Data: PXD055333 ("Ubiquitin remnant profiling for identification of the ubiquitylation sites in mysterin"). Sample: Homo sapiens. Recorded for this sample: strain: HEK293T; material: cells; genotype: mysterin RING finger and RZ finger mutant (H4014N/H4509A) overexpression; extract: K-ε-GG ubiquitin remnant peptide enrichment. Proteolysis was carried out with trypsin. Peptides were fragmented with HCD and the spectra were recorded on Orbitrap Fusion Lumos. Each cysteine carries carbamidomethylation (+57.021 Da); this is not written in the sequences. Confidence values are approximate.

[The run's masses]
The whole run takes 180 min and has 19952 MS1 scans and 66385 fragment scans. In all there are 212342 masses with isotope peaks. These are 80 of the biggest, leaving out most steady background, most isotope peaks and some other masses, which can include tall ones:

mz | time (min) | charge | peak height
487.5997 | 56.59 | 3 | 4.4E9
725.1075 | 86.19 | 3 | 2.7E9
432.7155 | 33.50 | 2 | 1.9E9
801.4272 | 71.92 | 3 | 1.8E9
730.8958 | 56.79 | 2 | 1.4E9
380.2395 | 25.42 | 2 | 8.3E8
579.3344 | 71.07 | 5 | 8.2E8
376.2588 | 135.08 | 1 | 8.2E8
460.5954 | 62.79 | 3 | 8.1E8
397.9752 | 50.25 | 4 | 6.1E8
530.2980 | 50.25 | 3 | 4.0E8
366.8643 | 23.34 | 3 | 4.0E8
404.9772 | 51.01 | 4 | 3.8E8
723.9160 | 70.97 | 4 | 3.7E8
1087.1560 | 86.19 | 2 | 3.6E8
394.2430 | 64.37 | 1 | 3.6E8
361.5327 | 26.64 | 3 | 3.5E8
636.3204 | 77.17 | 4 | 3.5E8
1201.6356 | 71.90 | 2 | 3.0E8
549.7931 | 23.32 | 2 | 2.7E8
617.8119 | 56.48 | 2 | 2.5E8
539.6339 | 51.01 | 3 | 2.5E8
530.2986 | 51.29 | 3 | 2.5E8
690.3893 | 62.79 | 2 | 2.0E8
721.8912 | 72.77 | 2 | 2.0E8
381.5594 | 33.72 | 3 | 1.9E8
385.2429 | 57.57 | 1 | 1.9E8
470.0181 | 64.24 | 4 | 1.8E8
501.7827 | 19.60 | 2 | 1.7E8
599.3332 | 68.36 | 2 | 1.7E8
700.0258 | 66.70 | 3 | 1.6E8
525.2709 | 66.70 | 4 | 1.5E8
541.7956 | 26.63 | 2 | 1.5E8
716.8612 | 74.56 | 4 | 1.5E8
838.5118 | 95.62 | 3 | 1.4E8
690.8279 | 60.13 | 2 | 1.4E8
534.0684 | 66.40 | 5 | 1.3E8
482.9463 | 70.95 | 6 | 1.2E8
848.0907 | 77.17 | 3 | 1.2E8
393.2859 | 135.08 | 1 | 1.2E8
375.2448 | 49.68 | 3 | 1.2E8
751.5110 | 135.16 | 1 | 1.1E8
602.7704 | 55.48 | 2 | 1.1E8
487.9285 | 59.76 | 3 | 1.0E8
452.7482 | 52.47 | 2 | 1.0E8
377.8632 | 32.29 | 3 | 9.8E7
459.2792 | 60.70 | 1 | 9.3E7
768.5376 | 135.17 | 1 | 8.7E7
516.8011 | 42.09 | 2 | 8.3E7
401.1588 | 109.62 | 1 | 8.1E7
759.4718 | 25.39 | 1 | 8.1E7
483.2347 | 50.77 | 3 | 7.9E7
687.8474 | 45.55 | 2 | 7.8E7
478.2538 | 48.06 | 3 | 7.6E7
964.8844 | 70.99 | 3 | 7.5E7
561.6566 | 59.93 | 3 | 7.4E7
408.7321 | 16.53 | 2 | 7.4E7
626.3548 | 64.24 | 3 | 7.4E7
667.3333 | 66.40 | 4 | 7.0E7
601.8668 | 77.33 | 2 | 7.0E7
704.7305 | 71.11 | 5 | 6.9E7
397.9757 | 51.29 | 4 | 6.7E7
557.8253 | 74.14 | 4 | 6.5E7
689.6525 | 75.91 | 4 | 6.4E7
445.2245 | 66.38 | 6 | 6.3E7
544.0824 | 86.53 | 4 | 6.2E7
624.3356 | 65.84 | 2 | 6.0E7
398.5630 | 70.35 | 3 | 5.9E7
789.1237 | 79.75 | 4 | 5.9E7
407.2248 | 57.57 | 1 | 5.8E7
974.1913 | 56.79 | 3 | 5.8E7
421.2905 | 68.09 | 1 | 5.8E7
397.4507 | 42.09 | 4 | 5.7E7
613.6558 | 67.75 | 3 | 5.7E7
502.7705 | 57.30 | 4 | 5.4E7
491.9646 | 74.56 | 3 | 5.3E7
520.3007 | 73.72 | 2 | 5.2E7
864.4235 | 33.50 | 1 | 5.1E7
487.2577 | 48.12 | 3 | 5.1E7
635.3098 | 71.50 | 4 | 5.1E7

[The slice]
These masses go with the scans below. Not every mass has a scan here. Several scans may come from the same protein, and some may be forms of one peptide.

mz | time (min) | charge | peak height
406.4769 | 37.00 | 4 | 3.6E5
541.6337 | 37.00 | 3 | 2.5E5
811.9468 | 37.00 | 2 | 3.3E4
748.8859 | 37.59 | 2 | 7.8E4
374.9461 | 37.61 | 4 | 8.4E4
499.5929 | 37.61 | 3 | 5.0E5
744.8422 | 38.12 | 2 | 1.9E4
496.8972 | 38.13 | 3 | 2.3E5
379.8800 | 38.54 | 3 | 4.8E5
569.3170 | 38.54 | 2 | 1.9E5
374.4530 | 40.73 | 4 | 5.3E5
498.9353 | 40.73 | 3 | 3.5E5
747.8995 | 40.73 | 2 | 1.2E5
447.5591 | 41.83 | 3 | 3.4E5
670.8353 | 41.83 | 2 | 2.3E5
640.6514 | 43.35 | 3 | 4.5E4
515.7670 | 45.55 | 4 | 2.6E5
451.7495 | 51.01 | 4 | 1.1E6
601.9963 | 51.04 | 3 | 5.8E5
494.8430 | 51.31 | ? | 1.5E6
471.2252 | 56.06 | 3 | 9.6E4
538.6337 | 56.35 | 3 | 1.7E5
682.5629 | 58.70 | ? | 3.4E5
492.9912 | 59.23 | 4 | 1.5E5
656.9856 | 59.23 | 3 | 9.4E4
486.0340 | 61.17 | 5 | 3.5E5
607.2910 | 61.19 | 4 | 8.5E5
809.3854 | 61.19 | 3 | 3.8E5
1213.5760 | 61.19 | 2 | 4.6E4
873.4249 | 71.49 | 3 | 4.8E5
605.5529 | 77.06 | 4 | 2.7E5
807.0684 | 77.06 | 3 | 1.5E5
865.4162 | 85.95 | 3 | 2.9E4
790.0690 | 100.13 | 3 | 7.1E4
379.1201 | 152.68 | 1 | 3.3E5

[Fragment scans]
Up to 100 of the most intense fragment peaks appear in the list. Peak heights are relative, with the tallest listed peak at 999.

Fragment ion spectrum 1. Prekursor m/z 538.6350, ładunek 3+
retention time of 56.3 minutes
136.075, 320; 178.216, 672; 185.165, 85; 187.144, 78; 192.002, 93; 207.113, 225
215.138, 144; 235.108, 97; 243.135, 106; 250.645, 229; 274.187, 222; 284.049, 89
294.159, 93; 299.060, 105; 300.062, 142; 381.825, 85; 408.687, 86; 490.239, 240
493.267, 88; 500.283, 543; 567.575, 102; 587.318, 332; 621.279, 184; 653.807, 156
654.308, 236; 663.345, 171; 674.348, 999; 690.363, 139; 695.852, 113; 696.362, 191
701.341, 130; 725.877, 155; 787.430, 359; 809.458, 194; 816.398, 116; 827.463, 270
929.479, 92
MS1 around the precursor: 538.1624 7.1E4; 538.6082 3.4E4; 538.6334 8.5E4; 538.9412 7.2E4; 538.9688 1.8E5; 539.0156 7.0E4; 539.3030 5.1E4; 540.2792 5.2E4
Candidates:
1. IEK(gg)GALTLSSPEVR (0.90)
From: Exosome complex exonuclease RRP44 (DIS3, Q9Y2L1)
Matched peaks: 674.348 -> y6, 500.283 -> y4, 787.430 -> y7, 587.318 -> y5, 827.463 -> b7, 250.645 -> y4 2+, 274.187 -> y2, 809.458 -> b7-H2O, 215.138 -> a2, 243.135 -> b2, 294.159 -> y5 2+

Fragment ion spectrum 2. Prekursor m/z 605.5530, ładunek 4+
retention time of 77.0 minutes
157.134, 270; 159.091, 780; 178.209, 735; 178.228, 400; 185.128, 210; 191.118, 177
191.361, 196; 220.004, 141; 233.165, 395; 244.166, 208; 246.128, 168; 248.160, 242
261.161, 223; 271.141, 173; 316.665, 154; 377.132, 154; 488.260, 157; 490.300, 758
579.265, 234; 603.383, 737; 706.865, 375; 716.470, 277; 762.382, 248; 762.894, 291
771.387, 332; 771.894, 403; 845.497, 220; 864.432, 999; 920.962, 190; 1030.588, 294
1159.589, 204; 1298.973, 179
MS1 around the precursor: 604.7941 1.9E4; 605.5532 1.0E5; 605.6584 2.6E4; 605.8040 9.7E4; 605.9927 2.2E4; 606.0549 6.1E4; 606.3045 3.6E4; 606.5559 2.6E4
Candidates:
1. LAFSCIWEMNHNAEILK(gg)TK (0.99)
From: Exosome complex exonuclease RRP44 (DIS3, Q9Y2L1)
Matched peaks: 864.432 -> y13 2+, 159.091 -> Imm-W, 490.300 -> y3, 603.383 -> y4, 771.894 -> y12 2+ isotope, 706.865 -> y11 2+, 771.387 -> y12 2+, 1030.588 -> y8, 716.470 -> y5, 157.134 -> a2, 762.382 -> y12-H2O 2+, 248.160 -> y2, 579.265 -> b5, 845.497 -> y6, 185.128 -> b2, 920.962 -> y14 2+

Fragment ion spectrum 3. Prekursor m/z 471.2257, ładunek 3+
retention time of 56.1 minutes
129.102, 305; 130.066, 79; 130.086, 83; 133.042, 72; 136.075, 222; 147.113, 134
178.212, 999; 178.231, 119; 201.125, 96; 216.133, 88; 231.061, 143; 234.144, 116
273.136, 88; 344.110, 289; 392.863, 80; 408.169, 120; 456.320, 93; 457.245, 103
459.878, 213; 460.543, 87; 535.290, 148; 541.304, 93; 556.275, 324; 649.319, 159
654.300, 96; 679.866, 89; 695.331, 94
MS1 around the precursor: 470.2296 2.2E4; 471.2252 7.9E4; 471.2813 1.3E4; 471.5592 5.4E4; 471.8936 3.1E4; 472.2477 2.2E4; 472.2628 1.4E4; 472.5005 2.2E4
Candidates:
1. NWRPYCGMLSK (0.99)
From: Exosome complex exonuclease RRP44 (DIS3, Q9Y2L1)
Matched peaks: 556.275 -> y9 2+, 129.102 -> y1-H2O, 136.075 -> Imm-Y, 649.319 -> y10 2+, 535.290 -> y5, 147.113 -> y1, 234.144 -> y2, 695.331 -> y6, 216.133 -> y2-H2O, 273.136 -> a2, 130.086 -> y1-NH3, 133.042 -> Imm-C(cam)

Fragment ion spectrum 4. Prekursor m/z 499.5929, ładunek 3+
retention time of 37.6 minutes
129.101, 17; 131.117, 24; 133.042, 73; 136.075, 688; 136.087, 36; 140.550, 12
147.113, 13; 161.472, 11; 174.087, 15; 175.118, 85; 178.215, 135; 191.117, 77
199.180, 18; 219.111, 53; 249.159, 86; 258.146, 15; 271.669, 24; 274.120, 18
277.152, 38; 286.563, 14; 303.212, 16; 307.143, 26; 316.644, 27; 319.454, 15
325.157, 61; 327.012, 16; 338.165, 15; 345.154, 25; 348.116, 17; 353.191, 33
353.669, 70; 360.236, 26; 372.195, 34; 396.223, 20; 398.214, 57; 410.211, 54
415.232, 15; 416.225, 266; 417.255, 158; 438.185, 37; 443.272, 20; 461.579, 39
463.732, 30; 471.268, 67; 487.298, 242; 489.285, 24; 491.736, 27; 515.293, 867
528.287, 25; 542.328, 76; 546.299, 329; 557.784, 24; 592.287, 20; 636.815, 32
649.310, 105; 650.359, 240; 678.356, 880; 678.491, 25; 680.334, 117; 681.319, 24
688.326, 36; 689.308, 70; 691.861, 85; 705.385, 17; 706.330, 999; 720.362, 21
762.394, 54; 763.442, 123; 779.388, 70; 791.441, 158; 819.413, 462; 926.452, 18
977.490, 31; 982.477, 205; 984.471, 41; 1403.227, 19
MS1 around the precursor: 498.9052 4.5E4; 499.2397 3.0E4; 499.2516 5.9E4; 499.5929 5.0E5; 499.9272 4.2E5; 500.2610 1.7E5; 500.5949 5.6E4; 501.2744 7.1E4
Candidates:
1. RGTTVYLCEK(gg)R (0.99)
From: Exosome complex exonuclease RRP44 (DIS3, Q9Y2L1)
Matched peaks: 706.330 -> y4, 678.356 -> b6, 515.293 -> b5, 136.075 -> Imm-Y, 819.413 -> y5, 546.299 -> y3, 416.225 -> b4, 487.298 -> a5, 650.359 -> a6, 982.477 -> y6, 417.255 -> y2, 791.441 -> b7, 763.442 -> a7, 249.159 -> internal YL-CO, 175.118 -> y1, 133.042 -> Imm-C(cam), 353.669 -> y4 2+, 689.308 -> y4-NH3, 398.214 -> b4-H2O, 410.211 -> y5 2+, 277.152 -> internal YL, 688.326 -> y4-H2O, 345.154 -> y4-NH3 2+, 528.287 -> y3-H2O, 396.223 -> b7 2+, 274.120 -> internal LC

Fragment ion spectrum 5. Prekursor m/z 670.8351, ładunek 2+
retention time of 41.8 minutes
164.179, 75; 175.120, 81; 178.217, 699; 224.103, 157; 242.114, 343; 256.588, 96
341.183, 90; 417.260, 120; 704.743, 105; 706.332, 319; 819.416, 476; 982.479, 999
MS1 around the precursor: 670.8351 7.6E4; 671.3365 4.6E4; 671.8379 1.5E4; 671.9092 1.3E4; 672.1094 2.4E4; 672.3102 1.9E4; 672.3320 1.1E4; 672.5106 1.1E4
Relative to scan 4, this peptide measures about 156.10 Da lighter. Recurring here: that scan's y1, y2, y4, y5 and y6.
Candidates:
1. GTTVYLCEK(gg)R (0.99)
From: Exosome complex exonuclease RRP44 (DIS3, Q9Y2L1)
Matched peaks: 982.479 -> y6, 819.416 -> y5, 242.114 -> b3-H2O, 706.332 -> y4, 417.260 -> y2, 341.183 -> b4-H2O, 175.120 -> y1

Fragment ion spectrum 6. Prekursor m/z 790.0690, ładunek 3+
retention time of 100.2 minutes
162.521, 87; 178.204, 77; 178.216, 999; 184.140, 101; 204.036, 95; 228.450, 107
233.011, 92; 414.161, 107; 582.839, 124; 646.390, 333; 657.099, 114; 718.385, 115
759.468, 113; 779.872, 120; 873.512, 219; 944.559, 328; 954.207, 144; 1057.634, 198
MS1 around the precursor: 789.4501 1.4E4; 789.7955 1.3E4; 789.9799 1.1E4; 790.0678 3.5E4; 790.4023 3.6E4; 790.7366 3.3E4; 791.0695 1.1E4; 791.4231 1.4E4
Candidates:
1. ETNSMVEEFMLLANISVAK(gg)K (0.85)
2. another sequence or form (0.15)
From: Exosome complex exonuclease RRP44 (DIS3, Q9Y2L1)
Matched peaks: 646.390 -> y5, 944.559 -> y8, 873.512 -> y7, 1057.634 -> y9, 759.468 -> y6, 414.161 -> b4-H2O

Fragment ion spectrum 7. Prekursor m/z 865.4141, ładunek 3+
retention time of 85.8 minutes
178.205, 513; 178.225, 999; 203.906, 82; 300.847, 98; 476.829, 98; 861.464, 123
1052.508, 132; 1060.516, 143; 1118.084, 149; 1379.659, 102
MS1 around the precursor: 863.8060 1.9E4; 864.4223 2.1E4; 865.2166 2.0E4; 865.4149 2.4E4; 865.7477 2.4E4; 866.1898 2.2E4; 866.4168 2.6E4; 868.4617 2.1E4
Candidates:
1. IDM(ox)VPELLSSNLCSLK(gg)CDVDR (0.60)
2. another sequence or form (0.40)
From: Exosome complex exonuclease RRP44 (DIS3, Q9Y2L1), if the peptide is right
Matched peaks: 1060.516 -> y17 2+, 1379.659 -> y10

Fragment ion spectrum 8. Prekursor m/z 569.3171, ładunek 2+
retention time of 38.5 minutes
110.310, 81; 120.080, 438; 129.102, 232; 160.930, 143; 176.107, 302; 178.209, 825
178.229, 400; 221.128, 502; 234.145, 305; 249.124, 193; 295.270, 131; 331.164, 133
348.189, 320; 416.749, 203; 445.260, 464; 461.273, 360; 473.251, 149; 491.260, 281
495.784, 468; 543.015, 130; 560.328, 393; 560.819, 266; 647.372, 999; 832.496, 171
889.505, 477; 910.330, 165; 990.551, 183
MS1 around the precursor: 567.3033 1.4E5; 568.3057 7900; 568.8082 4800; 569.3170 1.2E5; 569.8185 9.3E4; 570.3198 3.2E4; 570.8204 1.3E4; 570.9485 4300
Candidates:
1. FTK(gg)SVINSK (0.99)
From: Exosome complex exonuclease RRP44 (DIS3, Q9Y2L1)
Matched peaks: 647.372 -> y6, 221.128 -> a2, 889.505 -> y7, 495.784 -> y8 2+, 445.260 -> y7 2+, 120.080 -> Imm-F, 461.273 -> y4, 348.189 -> y3, 234.145 -> y2, 491.260 -> b3, 129.102 -> y1-H2O, 249.124 -> b2, 990.551 -> y8, 473.251 -> b3-H2O, 331.164 -> y3-NH3

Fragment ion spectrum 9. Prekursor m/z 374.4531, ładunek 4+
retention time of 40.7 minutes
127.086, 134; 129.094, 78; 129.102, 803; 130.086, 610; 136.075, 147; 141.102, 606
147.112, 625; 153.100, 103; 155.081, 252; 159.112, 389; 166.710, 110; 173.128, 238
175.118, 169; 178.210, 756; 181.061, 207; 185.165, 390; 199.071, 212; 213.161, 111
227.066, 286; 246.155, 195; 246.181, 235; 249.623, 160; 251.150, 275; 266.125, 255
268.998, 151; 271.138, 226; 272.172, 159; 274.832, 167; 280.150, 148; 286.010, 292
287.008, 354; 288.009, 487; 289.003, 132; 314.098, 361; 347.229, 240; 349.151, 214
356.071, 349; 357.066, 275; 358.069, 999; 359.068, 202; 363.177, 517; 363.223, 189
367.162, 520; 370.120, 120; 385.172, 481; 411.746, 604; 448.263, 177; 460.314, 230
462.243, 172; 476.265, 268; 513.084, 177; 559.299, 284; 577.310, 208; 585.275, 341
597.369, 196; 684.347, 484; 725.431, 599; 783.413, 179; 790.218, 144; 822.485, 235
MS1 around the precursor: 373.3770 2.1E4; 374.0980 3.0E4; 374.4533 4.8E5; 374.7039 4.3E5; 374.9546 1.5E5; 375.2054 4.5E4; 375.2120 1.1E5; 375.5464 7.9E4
Candidates:
1. EDSVK(gg)PGAHLTVK (0.99)
From: Heterogeneous nuclear ribonucleoprotein A3 (HNRNPA3, P51991)
Matched peaks: 129.102 -> y1-H2O, 147.112 -> y1, 130.086 -> y1-NH3, 411.746 -> y8 2+, 725.431 -> y7, 363.177 -> internal PGAH, 314.098 -> b3-H2O, 227.066 -> b2-H2O, 476.265 -> internal PGAHL, 266.125 -> internal GAH, 347.229 -> y3, 822.485 -> y8, 246.181 -> y2, 460.314 -> y4, 577.310 -> internal PGAHLT, 597.369 -> y5, 363.223 -> y7 2+, 274.832 -> y8 3+

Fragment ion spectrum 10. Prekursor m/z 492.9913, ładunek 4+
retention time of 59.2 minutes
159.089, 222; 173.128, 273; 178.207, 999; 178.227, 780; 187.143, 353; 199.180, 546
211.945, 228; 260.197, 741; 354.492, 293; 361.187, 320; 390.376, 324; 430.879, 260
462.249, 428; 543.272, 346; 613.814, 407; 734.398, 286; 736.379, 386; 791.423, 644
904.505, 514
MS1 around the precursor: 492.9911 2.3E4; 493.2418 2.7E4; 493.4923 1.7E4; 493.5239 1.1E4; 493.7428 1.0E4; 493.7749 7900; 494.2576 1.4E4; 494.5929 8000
Candidates:
1. NWRPYCGMLSK(gg)SDIK (0.90)
From: Exosome complex exonuclease RRP44 (DIS3, Q9Y2L1)
Matched peaks: 260.197 -> y2, 791.423 -> y6, 904.505 -> y7, 462.249 -> y4, 159.089 -> Imm-W

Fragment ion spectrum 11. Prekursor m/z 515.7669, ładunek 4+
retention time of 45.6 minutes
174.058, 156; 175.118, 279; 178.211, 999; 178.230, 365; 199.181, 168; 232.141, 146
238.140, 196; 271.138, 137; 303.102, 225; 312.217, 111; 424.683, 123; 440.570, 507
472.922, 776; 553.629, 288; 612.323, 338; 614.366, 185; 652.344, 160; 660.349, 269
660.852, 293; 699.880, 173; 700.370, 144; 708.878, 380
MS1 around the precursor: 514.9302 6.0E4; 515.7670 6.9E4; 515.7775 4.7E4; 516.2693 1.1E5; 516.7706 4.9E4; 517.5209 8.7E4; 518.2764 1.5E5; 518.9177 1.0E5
Candidates:
1. (ac)-MEVK(gg)PPPGRPQPDSGRR (0.90)
From: Heterogeneous nuclear ribonucleoprotein A3 (HNRNPA3, P51991)
Matched peaks: 472.922 -> y13 3+, 440.570 -> y12 3+, 708.878 -> y13 2+, 660.852 -> y12 2+ isotope, 553.629 -> y14 3+, 175.118 -> y1, 660.349 -> y12 2+, 303.102 -> b2, 238.140 -> y4 2+, 699.880 -> y13-H2O 2+, 174.058 -> b1, 700.370 -> y13-NH3 2+

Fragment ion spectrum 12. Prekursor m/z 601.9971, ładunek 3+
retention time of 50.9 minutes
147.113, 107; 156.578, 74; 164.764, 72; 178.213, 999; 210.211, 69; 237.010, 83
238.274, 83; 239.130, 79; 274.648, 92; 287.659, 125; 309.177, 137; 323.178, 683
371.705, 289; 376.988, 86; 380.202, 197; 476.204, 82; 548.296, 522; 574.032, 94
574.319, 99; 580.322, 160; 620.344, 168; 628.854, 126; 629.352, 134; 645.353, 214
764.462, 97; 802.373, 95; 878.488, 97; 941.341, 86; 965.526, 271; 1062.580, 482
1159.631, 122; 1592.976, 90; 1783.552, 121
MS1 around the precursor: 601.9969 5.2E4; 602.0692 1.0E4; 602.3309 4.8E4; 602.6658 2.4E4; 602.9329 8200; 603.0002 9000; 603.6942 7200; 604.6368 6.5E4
Candidates:
1. K(gg)HPAPPPSNYEILVK (0.99)
From: Exosome complex exonuclease RRP44 (DIS3, Q9Y2L1)
Matched peaks: 323.178 -> b5 2+, 548.296 -> b4, 1062.580 -> y9, 371.705 -> b6 2+, 965.526 -> y8, 645.353 -> b5, 380.202 -> b2, 620.344 -> y11-NH3 2+, 580.322 -> y10 2+, 629.352 -> y11 2+ isotope, 628.854 -> y11 2+, 1159.631 -> y10, 147.113 -> y1, 878.488 -> y7, 764.462 -> y6, 274.648 -> b4 2+, 239.130 -> b3 2+

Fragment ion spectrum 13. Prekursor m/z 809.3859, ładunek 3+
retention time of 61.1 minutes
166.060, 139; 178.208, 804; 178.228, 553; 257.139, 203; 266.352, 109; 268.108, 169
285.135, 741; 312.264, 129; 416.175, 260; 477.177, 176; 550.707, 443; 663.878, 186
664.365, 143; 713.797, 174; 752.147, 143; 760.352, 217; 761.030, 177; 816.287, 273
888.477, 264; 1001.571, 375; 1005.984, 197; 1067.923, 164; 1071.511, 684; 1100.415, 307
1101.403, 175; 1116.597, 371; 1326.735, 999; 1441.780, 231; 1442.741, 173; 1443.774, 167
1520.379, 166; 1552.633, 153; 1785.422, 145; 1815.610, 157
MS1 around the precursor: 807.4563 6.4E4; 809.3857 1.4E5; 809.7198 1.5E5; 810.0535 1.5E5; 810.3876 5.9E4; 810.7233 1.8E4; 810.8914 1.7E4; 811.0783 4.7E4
Candidates:
1. FHMDSETHDPIDLQTK(gg)ELR (0.90)
From: Exosome complex exonuclease RRP44 (DIS3, Q9Y2L1)
Matched peaks: 1326.735 -> y10, 285.135 -> b2, 1071.511 -> y17 2+, 550.707 -> b9 2+, 1001.571 -> y7, 1116.597 -> y8, 1100.415 -> b9, 888.477 -> y6, 416.175 -> b3, 1441.780 -> y11, 257.139 -> a2, 1005.984 -> y16 2+, 663.878 -> y10 2+

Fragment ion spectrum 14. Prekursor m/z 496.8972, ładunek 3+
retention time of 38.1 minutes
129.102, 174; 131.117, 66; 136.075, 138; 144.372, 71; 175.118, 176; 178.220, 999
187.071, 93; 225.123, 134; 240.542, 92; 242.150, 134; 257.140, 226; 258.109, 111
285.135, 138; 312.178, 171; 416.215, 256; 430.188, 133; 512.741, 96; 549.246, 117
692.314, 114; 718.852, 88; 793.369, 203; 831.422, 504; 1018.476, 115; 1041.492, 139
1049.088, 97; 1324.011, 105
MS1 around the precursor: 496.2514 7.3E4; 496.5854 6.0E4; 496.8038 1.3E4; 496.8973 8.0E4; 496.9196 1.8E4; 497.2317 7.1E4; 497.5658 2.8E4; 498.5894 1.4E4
Candidates:
1. HFYTFTNEHHR (0.99)
From: Exosome complex exonuclease RRP44 (DIS3, Q9Y2L1)
Matched peaks: 257.140 -> a2, 793.369 -> y6, 175.118 -> y1, 312.178 -> y2, 1041.492 -> y8, 136.075 -> Imm-Y, 285.135 -> b2, 225.123 -> y3 2+, 430.188 -> b3-H2O, 549.246 -> b4, 692.314 -> y5, 512.741 -> y8-NH3 2+

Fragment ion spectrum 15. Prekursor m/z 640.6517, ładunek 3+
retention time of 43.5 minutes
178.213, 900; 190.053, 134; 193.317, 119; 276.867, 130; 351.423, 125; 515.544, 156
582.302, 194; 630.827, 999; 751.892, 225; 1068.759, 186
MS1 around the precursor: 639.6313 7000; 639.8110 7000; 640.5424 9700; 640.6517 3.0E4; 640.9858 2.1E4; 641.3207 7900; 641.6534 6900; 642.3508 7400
Candidates:
1. (ac)-M(ox)EVK(gg)PPPGRPQPDSGR (0.90)
From: Heterogeneous nuclear ribonucleoprotein A3 (HNRNPA3, P51991)
Matched peaks: 630.827 -> y12 2+, 751.892 -> y13 2+, 582.302 -> y11 2+, 190.053 -> b1

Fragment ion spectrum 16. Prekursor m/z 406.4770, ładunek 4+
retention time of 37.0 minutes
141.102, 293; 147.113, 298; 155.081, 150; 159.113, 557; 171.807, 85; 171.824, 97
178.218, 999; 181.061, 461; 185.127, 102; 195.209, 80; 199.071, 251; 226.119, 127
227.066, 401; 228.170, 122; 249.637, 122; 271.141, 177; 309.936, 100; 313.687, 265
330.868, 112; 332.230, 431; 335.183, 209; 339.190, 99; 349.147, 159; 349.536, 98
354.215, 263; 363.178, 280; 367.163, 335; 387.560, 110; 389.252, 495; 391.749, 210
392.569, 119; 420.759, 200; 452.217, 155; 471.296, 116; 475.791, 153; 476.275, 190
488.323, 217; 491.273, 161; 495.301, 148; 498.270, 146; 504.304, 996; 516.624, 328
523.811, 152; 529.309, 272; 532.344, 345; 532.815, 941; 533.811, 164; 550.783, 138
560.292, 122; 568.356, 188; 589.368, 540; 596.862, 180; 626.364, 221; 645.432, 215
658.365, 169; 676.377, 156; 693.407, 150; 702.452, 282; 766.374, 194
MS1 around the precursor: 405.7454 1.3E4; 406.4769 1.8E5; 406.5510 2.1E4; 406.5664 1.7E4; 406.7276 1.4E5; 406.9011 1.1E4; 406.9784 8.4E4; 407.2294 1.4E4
Candidates:
1. EDSVKPGAHLTVK(gg)K (0.98)
From: Heterogeneous nuclear ribonucleoprotein A3 (HNRNPA3, P51991)
Matched peaks: 532.815 -> y9 2+, 589.368 -> y4, 389.252 -> y2, 227.066 -> b2-H2O, 147.113 -> y1, 702.452 -> y5, 363.178 -> internal PGAH, 354.215 -> internal KPGA, 488.323 -> y3, 766.374 -> b8-H2O, 596.862 -> y10 2+, 452.217 -> b9-H2O 2+, 523.811 -> y9-H2O 2+, 226.119 -> internal PGA, 471.296 -> y3-NH3

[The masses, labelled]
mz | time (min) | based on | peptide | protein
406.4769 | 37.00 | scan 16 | EDSVKPGAHLTVK(gg)K | HNRNPA3
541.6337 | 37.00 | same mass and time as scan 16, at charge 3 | EDSVKPGAHLTVK(gg)K | HNRNPA3
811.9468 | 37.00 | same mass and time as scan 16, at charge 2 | EDSVKPGAHLTVK(gg)K | HNRNPA3
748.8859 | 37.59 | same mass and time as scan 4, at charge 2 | RGTTVYLCEK(gg)R | DIS3
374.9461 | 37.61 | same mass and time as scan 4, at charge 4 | RGTTVYLCEK(gg)R | DIS3
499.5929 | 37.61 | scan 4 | RGTTVYLCEK(gg)R | DIS3
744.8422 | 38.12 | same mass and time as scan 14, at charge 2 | HFYTFTNEHHR | DIS3
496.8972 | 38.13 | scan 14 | HFYTFTNEHHR | DIS3
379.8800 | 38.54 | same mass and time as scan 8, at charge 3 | FTK(gg)SVINSK | DIS3
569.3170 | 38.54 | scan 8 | FTK(gg)SVINSK | DIS3
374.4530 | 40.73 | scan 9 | EDSVK(gg)PGAHLTVK | HNRNPA3
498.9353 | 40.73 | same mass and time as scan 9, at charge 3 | EDSVK(gg)PGAHLTVK | HNRNPA3
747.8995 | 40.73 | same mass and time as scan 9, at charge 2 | EDSVK(gg)PGAHLTVK | HNRNPA3
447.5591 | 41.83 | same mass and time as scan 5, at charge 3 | GTTVYLCEK(gg)R | DIS3
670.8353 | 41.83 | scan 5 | GTTVYLCEK(gg)R | DIS3
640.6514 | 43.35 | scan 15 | (ac)-M(ox)EVK(gg)PPPGRPQPDSGR | HNRNPA3
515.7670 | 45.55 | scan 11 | (ac)-MEVK(gg)PPPGRPQPDSGRR | HNRNPA3
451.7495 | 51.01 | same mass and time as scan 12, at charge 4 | K(gg)HPAPPPSNYEILVK | DIS3
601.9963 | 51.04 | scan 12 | K(gg)HPAPPPSNYEILVK | DIS3
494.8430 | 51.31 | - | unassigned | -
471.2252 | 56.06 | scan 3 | NWRPYCGMLSK | DIS3
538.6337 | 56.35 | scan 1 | IEK(gg)GALTLSSPEVR | DIS3
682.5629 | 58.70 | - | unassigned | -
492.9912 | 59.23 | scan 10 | NWRPYCGMLSK(gg)SDIK | DIS3
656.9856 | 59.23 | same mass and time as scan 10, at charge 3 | NWRPYCGMLSK(gg)SDIK | DIS3
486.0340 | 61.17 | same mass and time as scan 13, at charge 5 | FHMDSETHDPIDLQTK(gg)ELR | DIS3
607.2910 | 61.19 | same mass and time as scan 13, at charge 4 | FHMDSETHDPIDLQTK(gg)ELR | DIS3
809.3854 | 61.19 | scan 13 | FHMDSETHDPIDLQTK(gg)ELR | DIS3
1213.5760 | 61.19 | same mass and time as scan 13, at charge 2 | FHMDSETHDPIDLQTK(gg)ELR | DIS3
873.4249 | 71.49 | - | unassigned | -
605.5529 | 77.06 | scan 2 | LAFSCIWEMNHNAEILK(gg)TK | DIS3
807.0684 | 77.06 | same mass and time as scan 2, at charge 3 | LAFSCIWEMNHNAEILK(gg)TK | DIS3
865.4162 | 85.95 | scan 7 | IDM(ox)VPELLSSNLCSLK(gg)CDVDR (uncertain) | DIS3, if the peptide is right
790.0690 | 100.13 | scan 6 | ETNSMVEEFMLLANISVAK(gg)K | DIS3
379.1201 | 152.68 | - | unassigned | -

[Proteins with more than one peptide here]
- Scans 1, 2, 3, 4, 5, 6, 8, 10, 12, 13 and 14: 11 peptides of Exosome complex exonuclease RRP44 (DIS3, Q9Y2L1). These scans cover residues 119-129, 352-366, 526-536, 558-585, 625-677 and 690-704 of its 958 residues. Scan 7 may belong here too.
- Scans 9, 11, 15 and 16: 4 peptides of Heterogeneous nuclear ribonucleoprotein A3 (HNRNPA3, P51991). These scans cover residues 1-17 and 114-127 of its 378 residues.